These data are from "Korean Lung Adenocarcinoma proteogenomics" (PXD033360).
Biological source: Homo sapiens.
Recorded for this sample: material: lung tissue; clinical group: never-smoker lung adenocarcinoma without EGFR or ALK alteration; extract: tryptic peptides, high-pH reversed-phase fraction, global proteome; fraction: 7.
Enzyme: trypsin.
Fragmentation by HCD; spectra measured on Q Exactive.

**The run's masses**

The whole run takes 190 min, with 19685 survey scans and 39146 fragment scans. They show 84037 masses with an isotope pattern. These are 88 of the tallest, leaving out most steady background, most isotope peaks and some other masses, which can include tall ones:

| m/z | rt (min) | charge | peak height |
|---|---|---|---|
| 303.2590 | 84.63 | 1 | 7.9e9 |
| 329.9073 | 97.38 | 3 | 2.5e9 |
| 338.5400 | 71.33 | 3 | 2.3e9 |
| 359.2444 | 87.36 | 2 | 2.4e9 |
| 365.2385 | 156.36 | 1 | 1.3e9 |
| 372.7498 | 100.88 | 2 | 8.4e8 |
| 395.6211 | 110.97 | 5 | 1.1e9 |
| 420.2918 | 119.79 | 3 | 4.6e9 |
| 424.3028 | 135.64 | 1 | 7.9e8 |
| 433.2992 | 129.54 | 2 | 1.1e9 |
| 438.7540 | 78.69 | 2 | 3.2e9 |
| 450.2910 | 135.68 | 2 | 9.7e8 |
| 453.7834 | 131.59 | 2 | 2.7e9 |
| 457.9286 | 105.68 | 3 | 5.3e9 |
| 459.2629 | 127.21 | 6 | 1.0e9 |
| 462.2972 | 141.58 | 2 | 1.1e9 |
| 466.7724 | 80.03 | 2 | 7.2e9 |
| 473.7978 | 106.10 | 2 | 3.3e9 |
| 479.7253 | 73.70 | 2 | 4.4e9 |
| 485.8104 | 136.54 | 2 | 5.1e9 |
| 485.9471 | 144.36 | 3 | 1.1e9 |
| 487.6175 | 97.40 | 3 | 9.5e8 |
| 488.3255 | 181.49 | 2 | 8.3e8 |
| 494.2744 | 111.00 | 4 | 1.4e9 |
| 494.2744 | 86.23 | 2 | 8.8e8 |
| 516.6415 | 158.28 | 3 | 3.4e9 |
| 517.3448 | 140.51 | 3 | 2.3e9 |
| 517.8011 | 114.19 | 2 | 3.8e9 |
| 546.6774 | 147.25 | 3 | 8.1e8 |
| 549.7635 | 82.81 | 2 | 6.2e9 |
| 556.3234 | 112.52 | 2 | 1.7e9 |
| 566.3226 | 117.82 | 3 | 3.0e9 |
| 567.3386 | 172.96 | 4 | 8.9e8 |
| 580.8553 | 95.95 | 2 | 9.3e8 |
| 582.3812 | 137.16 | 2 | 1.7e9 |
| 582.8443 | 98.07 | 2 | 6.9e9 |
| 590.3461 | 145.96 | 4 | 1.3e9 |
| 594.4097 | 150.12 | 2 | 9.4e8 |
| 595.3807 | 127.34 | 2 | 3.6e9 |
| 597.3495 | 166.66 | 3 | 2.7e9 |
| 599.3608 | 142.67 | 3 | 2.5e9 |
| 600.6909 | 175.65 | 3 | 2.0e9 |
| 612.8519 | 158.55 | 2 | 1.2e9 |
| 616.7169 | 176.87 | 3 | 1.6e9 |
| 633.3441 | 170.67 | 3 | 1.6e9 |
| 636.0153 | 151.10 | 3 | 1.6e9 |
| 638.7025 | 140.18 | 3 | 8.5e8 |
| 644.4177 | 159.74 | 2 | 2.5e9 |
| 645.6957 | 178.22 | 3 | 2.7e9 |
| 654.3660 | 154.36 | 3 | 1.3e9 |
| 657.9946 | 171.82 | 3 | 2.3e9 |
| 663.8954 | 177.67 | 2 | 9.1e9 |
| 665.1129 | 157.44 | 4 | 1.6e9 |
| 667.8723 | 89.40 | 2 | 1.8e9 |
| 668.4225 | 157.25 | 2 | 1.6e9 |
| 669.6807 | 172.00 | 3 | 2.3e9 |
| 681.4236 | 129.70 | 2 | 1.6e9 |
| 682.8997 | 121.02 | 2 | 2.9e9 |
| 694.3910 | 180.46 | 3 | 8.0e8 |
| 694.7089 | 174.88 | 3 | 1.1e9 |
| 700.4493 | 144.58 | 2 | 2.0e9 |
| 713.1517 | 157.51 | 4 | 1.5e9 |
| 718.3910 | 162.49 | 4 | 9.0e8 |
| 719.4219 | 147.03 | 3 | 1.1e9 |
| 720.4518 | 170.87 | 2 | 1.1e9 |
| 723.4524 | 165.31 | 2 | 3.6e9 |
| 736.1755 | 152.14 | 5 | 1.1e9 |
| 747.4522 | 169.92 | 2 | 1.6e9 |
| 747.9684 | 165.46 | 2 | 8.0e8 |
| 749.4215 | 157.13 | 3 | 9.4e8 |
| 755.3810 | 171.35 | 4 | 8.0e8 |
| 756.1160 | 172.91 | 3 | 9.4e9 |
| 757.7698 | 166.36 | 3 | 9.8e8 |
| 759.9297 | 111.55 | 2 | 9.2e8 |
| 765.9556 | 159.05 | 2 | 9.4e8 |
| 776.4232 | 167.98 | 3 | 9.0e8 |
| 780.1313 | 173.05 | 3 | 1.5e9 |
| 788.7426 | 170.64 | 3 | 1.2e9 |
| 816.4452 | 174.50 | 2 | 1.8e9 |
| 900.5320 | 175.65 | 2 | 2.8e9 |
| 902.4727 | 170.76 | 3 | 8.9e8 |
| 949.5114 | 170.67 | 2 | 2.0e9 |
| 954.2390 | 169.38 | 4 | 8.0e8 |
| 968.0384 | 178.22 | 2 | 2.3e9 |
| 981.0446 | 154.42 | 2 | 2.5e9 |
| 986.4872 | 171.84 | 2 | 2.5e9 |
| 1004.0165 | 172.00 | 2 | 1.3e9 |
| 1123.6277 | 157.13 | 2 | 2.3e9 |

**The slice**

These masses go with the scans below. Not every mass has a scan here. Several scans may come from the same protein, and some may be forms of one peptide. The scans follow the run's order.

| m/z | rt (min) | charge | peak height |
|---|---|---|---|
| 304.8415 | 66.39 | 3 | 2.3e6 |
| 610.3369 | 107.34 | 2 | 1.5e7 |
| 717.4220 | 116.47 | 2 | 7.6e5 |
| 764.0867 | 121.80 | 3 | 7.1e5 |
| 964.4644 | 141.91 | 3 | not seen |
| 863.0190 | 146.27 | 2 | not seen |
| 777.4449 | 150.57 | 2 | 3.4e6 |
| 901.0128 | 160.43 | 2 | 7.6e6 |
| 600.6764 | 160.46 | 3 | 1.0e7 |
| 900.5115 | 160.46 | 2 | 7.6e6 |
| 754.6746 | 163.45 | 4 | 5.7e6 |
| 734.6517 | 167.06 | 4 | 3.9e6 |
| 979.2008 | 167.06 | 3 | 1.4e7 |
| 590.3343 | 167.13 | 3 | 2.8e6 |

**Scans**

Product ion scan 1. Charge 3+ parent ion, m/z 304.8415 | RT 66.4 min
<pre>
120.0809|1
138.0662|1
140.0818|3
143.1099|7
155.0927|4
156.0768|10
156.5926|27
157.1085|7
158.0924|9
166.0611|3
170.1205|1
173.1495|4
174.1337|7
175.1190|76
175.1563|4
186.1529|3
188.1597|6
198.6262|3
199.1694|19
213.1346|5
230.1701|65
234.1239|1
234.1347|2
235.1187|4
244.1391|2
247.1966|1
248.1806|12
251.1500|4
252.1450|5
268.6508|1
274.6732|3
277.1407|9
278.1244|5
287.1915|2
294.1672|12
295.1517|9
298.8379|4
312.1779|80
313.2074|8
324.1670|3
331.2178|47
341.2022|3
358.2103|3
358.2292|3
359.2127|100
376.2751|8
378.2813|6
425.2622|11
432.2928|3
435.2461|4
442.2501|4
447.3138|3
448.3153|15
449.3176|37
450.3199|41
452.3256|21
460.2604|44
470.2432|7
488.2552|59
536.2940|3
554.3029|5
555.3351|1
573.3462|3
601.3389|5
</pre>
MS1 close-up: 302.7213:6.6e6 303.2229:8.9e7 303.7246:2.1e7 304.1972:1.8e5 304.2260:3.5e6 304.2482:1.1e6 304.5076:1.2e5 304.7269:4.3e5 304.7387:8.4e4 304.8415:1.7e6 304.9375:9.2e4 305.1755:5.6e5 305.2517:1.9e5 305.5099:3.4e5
ID: RHHGLHR (favoured, 75%); none of these (outside chance, 25%)
Protein: Protocadherin-1 (PCDH1, Q08174), if the peptide is right
Identified fragments: 175.1190 (y1), 312.1779 (y2), 156.5926 (y2++), 425.2622 (y3), 213.1346 (y3++), 294.1672 (b2), 157.1085 (y1-H2O), 158.0924 (y1-NH3), 295.1517 (y2-NH3), 277.1407 (b2-NH3), 298.8379 (precursor-H2O+++)

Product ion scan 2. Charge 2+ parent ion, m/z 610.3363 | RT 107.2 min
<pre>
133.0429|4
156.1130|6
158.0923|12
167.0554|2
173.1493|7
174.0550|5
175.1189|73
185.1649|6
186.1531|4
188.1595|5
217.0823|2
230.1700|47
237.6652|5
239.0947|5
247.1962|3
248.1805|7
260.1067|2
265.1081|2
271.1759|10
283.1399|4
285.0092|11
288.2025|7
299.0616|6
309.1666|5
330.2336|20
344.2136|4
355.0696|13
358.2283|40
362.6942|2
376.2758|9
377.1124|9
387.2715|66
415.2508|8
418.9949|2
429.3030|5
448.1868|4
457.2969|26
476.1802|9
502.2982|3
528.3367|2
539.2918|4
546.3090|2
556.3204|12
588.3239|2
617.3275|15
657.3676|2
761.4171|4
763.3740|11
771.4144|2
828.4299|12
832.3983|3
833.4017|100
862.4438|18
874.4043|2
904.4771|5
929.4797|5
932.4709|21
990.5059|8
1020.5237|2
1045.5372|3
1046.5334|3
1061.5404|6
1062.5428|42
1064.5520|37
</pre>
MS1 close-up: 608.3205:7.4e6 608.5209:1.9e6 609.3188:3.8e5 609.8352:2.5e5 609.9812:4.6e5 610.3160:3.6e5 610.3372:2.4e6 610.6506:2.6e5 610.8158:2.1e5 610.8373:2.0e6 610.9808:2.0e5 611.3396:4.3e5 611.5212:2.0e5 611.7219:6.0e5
ID: (tmt)-QVC(cam)TDVIR (secure, 99%)
Protein: Collagen alpha-1(XXI) chain (COL21A1, Q96P44)
Identified fragments: 175.1189 (y1), 288.2025 (y2), 387.2715 (y3), 502.2982 (y4), 763.3740 (y6), 862.4438 (y7), 358.2283 (b1), 457.2969 (b2), 617.3275 (b3), 833.4017 (b5), 932.4709 (b6), 158.0923 (y1-NH3), 271.1759 (y2-NH3), 330.2336 (a1), 429.3030 (a2), 904.4771 (a6), 217.0823 (int TD), 260.1067 (int VC(cam)), 377.1124 (int C(cam)TD), 476.1802 (int VC(cam)TD), 133.0429 (immonium C(cam)), 230.1700 (intact tag)

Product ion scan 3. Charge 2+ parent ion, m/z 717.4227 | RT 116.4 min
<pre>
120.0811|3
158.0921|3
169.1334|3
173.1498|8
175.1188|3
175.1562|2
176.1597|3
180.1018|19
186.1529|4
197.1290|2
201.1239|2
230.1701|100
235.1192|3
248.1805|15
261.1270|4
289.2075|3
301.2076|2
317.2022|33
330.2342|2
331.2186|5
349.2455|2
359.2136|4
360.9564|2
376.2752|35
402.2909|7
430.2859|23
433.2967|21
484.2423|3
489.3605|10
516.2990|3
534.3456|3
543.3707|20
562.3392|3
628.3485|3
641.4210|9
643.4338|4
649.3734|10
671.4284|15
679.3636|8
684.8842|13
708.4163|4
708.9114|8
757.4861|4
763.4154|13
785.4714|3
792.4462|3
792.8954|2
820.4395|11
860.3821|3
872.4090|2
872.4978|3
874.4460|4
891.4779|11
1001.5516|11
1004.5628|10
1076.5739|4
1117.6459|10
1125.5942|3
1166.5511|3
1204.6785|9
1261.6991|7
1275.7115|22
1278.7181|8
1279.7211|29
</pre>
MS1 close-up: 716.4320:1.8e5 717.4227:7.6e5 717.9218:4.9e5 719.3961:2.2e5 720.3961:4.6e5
ID: (tmt)-SLLQNSEGK(tmt) (secure, 99%)
Protein: Isoform 2 of Synaptopodin-2 (SYNPO2, Q9UMS6-2) (or a close relative)
Identified fragments: 376.2752 (y1), 433.2967 (y2), 562.3392 (y3), 649.3734 (y4), 763.4154 (y5), 891.4779 (y6), 1004.5628 (y7), 1117.6459 (y8), 317.2022 (b1), 430.2859 (b2), 543.3707 (b3), 671.4284 (b4), 785.4714 (b5), 872.4978 (b6), 1001.5516 (b7), 874.4460 (y6-NH3), 289.2075 (a1), 402.2909 (a2), 643.4338 (a4), 708.4163 (precursor-H2O++), 708.9114 (precursor-NH3++), 230.1701 (intact tag)

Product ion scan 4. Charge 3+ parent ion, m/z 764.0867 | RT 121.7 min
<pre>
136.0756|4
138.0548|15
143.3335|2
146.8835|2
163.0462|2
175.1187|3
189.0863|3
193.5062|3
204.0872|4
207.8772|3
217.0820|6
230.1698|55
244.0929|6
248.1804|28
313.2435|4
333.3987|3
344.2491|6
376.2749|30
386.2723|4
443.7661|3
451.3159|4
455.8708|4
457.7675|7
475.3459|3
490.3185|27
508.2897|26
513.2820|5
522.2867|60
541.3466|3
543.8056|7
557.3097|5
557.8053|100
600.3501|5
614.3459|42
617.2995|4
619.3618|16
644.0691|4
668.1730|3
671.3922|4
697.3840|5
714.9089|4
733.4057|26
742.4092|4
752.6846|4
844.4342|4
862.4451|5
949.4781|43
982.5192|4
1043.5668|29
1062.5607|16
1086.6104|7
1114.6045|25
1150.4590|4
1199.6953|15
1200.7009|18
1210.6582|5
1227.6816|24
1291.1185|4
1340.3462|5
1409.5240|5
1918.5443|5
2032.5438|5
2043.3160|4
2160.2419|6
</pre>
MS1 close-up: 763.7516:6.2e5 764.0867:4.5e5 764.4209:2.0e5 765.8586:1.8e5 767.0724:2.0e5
ID: (tmt)-RPSSGISEALISENENK(tmt) via the M+1 peak (secure, 99%)
Protein: Isoform 2 of Synaptopodin-2 (SYNPO2, Q9UMS6-2) (or a close relative)
Identified fragments: 376.2749 (y1), 490.3185 (y2), 619.3618 (y3), 733.4057 (y4), 862.4451 (y5), 949.4781 (y6), 1062.5607 (y7), 386.2723 (b1), 457.7675 (b7++), 1043.5668 (b8), 522.2867 (b8++), 1114.6045 (b9), 557.8053 (b9++), 1227.6816 (b10), 614.3459 (b10++), 844.4342 (y5-H2O), 697.3840 (b5-NH3), 513.2820 (b8-H2O++), 1210.6582 (b10-NH3), 1086.6104 (a9), 1199.6953 (a10), 189.0863 (int SE-CO), 217.0820 (int SE), 244.0929 (int EN), 230.1698 (intact tag), 1200.7009 (a10 iso1)

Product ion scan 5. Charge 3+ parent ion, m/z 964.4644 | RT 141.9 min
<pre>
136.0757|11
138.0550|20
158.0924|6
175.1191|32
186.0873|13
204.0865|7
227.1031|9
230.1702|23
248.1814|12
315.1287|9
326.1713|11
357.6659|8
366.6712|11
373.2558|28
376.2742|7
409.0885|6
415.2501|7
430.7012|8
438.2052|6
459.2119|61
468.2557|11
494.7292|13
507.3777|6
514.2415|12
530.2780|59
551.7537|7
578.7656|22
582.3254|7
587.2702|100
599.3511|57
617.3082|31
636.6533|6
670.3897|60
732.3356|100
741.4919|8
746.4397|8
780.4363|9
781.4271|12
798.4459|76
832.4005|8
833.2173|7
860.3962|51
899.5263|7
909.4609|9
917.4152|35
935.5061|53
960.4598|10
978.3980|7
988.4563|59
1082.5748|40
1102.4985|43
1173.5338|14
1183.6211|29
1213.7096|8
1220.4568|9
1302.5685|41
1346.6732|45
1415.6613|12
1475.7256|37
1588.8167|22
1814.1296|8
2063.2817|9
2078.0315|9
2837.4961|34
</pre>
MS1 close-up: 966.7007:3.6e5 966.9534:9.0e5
ID: (tmt)-ANDSDQGANAEIEYTFHQAPEVVR via the M+1 peak (secure, 99%)
Protein: Protocadherin-1 (PCDH1, Q08174)
Identified fragments: 175.1191 (y1), 373.2558 (y3), 599.3511 (y5), 670.3897 (y6), 798.4459 (y7), 935.5061 (y8), 468.2557 (y8++), 1082.5748 (y9), 1183.6211 (y10), 1346.6732 (y11), 1475.7256 (y12), 1588.8167 (y13), 415.2501 (b2), 530.2780 (b3), 617.3082 (b4), 732.3356 (b5), 860.3962 (b6), 917.4152 (b7), 988.4563 (b8), 1102.4985 (b9), 1173.5338 (b10), 1302.5685 (b11), 1415.6613 (b12), 158.0924 (y1-NH3), 582.3254 (y5-NH3), 780.4363 (y7-H2O), 781.4271 (y7-NH3), 832.4005 (a6), 960.4598 (a8), 186.0873 (int QG), 227.1031 (int PE), 315.1287 (int NAE), 326.1713 (int PEV), 514.2415 (int TFHQ), 136.0757 (immonium Y), 230.1702 (intact tag)

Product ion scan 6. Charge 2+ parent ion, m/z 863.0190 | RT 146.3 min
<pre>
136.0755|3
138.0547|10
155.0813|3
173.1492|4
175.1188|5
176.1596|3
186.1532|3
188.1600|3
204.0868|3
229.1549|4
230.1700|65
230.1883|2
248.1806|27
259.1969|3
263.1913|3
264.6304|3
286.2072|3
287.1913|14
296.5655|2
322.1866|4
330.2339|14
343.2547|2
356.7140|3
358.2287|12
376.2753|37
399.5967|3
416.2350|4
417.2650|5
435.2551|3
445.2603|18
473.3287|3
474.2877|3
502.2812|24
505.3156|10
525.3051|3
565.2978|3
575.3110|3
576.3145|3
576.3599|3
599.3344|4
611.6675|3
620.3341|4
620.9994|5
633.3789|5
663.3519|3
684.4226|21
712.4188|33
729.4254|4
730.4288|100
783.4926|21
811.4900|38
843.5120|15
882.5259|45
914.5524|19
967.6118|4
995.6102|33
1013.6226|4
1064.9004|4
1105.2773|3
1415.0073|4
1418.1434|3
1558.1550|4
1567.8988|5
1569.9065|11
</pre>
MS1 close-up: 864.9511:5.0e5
ID: (tmt)-GASGPLVALPGAEK(tmt) (secure, 99%)
Protein: Isoform 2 of Synaptopodin-2 (SYNPO2, Q9UMS6-2) (or a close relative)
Identified fragments: 376.2753 (y1), 505.3156 (y2), 576.3599 (y3), 633.3789 (y4), 730.4288 (y5), 843.5120 (y6), 914.5524 (y7), 1013.6226 (y8), 287.1913 (b1), 358.2287 (b2), 445.2603 (b3), 502.2812 (b4), 599.3344 (b5), 712.4188 (b6), 811.4900 (b7), 882.5259 (b8), 995.6102 (b9), 259.1969 (a1), 330.2339 (a2), 417.2650 (a3), 474.2877 (a4), 684.4226 (a6), 783.4926 (a7), 967.6118 (a9), 155.0813 (int GP), 230.1700 (intact tag)

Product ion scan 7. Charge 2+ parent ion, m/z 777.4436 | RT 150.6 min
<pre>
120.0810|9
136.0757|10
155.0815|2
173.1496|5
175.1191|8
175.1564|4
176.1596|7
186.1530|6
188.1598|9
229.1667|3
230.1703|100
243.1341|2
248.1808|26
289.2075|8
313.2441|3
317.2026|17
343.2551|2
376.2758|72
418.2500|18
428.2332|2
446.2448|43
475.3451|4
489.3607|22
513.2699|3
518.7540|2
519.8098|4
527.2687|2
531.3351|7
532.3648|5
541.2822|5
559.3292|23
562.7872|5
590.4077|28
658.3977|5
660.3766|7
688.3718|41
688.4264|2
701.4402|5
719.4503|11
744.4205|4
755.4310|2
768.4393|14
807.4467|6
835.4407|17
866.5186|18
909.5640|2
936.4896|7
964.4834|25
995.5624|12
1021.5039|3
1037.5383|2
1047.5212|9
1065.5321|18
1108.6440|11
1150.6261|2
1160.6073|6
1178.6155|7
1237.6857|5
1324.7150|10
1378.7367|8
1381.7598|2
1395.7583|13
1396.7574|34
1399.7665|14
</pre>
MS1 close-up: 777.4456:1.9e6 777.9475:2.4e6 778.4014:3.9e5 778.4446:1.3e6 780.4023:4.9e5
ID: (tmt)-SELEFETLK(tmt) (secure, 99%)
Protein: WD repeat-containing protein 44 (WDR44, Q5JSH3)
Identified fragments: 376.2758 (y1), 489.3607 (y2), 590.4077 (y3), 719.4503 (y4), 866.5186 (y5), 995.5624 (y6), 1108.6440 (y7), 1237.6857 (y8), 317.2026 (b1), 446.2448 (b2), 559.3292 (b3), 688.3718 (b4), 835.4407 (b5), 964.4834 (b6), 1065.5321 (b7), 1178.6155 (b8), 701.4402 (y4-H2O), 428.2332 (b2-H2O), 1047.5212 (b7-H2O), 1160.6073 (b8-H2O), 289.2075 (a1), 418.2500 (a2), 531.3351 (a3), 660.3766 (a4), 807.4467 (a5), 936.4896 (a6), 1037.5383 (a7), 1150.6261 (a8), 768.4393 (precursor-H2O++), 243.1341 (int EL), 120.0810 (immonium F), 230.1703 (intact tag)

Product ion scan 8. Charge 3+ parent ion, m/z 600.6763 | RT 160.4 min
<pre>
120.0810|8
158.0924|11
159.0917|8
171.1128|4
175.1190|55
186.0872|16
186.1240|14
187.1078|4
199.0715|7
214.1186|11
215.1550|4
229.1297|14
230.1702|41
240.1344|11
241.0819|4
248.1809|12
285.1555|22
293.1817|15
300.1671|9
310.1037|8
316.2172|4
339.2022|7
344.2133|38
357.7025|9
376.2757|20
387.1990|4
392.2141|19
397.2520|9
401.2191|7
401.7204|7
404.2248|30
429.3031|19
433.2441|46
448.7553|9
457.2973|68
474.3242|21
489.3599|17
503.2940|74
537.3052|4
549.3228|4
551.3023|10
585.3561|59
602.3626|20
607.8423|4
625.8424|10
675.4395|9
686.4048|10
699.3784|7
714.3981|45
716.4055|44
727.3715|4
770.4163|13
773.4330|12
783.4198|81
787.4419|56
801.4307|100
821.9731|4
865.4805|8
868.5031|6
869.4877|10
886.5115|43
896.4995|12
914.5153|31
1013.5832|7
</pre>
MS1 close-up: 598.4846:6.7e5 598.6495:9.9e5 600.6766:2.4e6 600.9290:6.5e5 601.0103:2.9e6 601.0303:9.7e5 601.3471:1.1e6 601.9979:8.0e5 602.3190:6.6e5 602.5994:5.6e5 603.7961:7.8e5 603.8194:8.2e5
ID: (tmt)-NIQESIVANVVSAAR (secure, 99%)
Protein: Isoform 2 of Synaptopodin-2 (SYNPO2, Q9UMS6-2)
Identified fragments: 175.1190 (y1), 404.2248 (y4), 503.2940 (y5), 602.3626 (y6), 716.4055 (y7), 787.4419 (y8), 886.5115 (y9), 344.2133 (b1), 457.2973 (b2), 585.3561 (b3), 714.3981 (b4), 801.4307 (b5), 914.5153 (b6), 1013.5832 (b7), 158.0924 (y1-NH3), 229.1297 (y2-NH3), 300.1671 (y3-NH3), 387.1990 (y4-NH3), 699.3784 (y7-NH3), 770.4163 (y8-NH3), 868.5031 (y9-H2O), 869.4877 (y9-NH3), 783.4198 (b5-H2O), 896.4995 (b6-H2O), 316.2172 (a1), 429.3031 (a2), 686.4048 (a4), 773.4330 (a5), 171.1128 (int VA), 186.0872 (int AN), 186.1240 (int NV-CO), 187.1078 (int VS), 214.1186 (int NV), 285.1555 (int VAN), 230.1702 (intact tag)

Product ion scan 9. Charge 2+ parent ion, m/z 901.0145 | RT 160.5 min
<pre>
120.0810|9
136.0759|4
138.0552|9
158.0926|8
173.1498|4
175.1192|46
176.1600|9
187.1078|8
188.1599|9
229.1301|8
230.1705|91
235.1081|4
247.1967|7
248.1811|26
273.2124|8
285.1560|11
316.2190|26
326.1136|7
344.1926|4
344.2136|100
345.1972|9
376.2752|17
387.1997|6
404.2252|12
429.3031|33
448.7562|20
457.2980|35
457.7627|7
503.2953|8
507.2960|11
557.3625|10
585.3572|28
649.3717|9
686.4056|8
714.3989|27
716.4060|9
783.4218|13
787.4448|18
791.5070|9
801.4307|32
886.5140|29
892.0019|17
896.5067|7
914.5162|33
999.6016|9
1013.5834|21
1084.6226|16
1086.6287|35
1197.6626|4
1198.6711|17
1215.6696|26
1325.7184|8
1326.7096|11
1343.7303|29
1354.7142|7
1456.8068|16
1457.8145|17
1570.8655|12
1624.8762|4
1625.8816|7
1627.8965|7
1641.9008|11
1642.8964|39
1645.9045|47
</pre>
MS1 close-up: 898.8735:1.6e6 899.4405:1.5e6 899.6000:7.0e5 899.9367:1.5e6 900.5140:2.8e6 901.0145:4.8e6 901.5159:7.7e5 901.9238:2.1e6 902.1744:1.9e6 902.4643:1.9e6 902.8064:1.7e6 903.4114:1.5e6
ID: (tmt)-NIQESIVANVVSAAR via the M+1 peak (secure, 99%)
Protein: Isoform 2 of Synaptopodin-2 (SYNPO2, Q9UMS6-2)
Identified fragments: 175.1192 (y1), 404.2252 (y4), 503.2953 (y5), 716.4060 (y7), 787.4448 (y8), 886.5140 (y9), 999.6016 (y10), 1086.6287 (y11), 1215.6696 (y12), 1343.7303 (y13), 1456.8068 (y14), 344.2136 (b1), 457.2980 (b2), 585.3572 (b3), 714.3989 (b4), 801.4307 (b5), 914.5162 (b6), 1013.5834 (b7), 1084.6226 (b8), 1198.6711 (b9), 158.0926 (y1-NH3), 229.1301 (y2-NH3), 387.1997 (y4-NH3), 1197.6626 (y12-H2O), 1325.7184 (y13-H2O), 1326.7096 (y13-NH3), 783.4218 (b5-H2O), 896.5067 (b6-H2O), 316.2190 (a1), 429.3031 (a2), 557.3625 (a3), 686.4056 (a4), 892.0019 (precursor-NH3++), 187.1078 (int VS), 285.1560 (int VAN), 230.1705 (intact tag), 1457.8145 (y14 iso1)

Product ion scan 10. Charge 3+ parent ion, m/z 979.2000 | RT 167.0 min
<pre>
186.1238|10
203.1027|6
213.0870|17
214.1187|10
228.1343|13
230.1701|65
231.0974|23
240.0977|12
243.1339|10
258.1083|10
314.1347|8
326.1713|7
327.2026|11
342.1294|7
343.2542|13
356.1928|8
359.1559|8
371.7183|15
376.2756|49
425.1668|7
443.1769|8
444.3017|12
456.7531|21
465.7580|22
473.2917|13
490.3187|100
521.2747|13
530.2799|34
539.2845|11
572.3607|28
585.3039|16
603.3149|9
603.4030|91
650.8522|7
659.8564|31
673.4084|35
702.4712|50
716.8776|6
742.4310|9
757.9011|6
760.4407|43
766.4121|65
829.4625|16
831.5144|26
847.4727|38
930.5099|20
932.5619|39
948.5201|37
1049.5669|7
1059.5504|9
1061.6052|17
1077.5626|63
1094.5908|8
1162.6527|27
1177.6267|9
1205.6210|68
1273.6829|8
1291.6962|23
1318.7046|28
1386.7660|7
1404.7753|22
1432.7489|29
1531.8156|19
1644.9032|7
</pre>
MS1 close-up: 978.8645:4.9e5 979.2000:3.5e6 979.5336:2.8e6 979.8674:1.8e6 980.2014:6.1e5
ID: (tmt)-LTQTSSTEQLNVLETETEVLNK(tmt) (secure, 99%)
Protein: WD repeat-containing protein 44 (WDR44, Q5JSH3)
Identified fragments: 376.2756 (y1), 490.3187 (y2), 603.4030 (y3), 702.4712 (y4), 831.5144 (y5), 932.5619 (y6), 1061.6052 (y7), 1162.6527 (y8), 1291.6962 (y9), 1404.7753 (y10), 343.2542 (b1), 444.3017 (b2), 572.3607 (b3), 673.4084 (b4), 760.4407 (b5), 847.4727 (b6), 948.5201 (b7), 1077.5626 (b8), 1205.6210 (b9), 1318.7046 (b10), 1432.7489 (b11), 1531.8156 (b12), 1644.9032 (b13), 473.2917 (y2-NH3), 1273.6829 (y9-H2O), 1386.7660 (y10-H2O), 742.4310 (b5-H2O), 829.4625 (b6-H2O), 930.5099 (b7-H2O), 1059.5504 (b8-H2O), 1049.5669 (a8), 1177.6267 (a9), 186.1238 (int NV-CO), 203.1027 (int TE-CO), 213.0870 (int TE-H2O), 214.1187 (int NV), 228.1343 (int LN), 231.0974 (int TE), 240.0977 (int EQ-H2O), 243.1339 (int LE), 258.1083 (int EQ), 327.2026 (int LNV), 356.1928 (int QLN), 359.1559 (int TEQ), 230.1701 (intact tag)

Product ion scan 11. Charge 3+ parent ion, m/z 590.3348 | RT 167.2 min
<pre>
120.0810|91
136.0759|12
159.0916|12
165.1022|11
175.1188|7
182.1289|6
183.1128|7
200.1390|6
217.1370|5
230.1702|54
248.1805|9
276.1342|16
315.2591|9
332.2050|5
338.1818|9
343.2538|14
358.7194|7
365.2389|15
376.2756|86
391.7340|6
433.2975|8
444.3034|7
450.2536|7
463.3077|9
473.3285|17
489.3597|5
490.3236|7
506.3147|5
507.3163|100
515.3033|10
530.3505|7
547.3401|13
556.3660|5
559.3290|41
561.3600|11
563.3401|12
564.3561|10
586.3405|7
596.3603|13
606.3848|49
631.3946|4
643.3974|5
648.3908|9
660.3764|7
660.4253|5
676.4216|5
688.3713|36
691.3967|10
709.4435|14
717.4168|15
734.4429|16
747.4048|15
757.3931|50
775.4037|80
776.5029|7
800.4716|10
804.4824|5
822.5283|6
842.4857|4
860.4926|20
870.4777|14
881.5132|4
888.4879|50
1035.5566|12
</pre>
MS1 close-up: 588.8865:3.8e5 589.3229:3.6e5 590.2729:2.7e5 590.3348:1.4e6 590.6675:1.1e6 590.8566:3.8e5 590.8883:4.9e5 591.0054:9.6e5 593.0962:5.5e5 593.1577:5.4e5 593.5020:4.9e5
ID: (tmt)-ITDESLFQVMK(tmt) (secure, 99%)
Protein: Toll-like receptor 2 (TLR2, O60603)
Identified fragments: 376.2756 (y1), 507.3163 (y2), 606.3848 (y3), 734.4429 (y4), 881.5132 (y5), 343.2538 (b1), 444.3034 (b2), 559.3290 (b3), 688.3713 (b4), 775.4037 (b5), 888.4879 (b6), 1035.5566 (b7), 717.4168 (y4-NH3), 757.3931 (b5-H2O), 870.4777 (b6-H2O), 315.2591 (a1), 660.3764 (a4), 747.4048 (a5), 860.4926 (a6), 276.1342 (int FQ), 120.0810 (immonium F), 230.1702 (intact tag)

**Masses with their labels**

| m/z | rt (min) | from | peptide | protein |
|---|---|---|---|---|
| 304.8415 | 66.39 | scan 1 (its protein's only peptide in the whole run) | RHHGLHR (uncertain) | PCDH1, if the peptide is right (rests on one peptide) |
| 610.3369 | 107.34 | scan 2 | (tmt)-QVC(cam)TDVIR | COL21A1 |
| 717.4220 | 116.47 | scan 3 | (tmt)-SLLQNSEGK(tmt) | SYNPO2 (or a close relative) |
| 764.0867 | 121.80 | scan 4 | (tmt)-RPSSGISEALISENENK(tmt) via the M+1 peak | SYNPO2 (or a close relative) |
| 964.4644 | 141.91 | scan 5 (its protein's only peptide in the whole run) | (tmt)-ANDSDQGANAEIEYTFHQAPEVVR via the M+1 peak | PCDH1 (rests on one peptide) |
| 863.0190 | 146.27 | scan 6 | (tmt)-GASGPLVALPGAEK(tmt) | SYNPO2 (or a close relative) |
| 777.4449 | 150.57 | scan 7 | (tmt)-SELEFETLK(tmt) | WDR44 |
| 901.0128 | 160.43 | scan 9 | (tmt)-NIQESIVANVVSAAR via the M+1 peak | SYNPO2 |
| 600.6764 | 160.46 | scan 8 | (tmt)-NIQESIVANVVSAAR | SYNPO2 |
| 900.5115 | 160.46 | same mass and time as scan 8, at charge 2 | (tmt)-NIQESIVANVVSAAR | SYNPO2 |
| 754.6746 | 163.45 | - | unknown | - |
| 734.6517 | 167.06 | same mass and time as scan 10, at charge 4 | (tmt)-LTQTSSTEQLNVLETETEVLNK(tmt) | WDR44 |
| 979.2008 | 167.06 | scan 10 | (tmt)-LTQTSSTEQLNVLETETEVLNK(tmt) | WDR44 |
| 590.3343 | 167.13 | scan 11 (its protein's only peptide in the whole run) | (tmt)-ITDESLFQVMK(tmt) | TLR2 (rests on one peptide) |

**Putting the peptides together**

- Scans 3, 4, 6, 8 and 9: 4 peptides of Isoform 2 of Synaptopodin-2 (SYNPO2, Q9UMS6-2). These scans cover residues 86-102, 210-223, 712-720 and 1151-1165 of its 1261 residues. 3 of the peptides could also come from a close relative.
- Scans 7 and 10: 2 peptides of WD repeat-containing protein 44 (WDR44, Q5JSH3). These scans cover residues 157-178 and 262-270 of its 913 residues.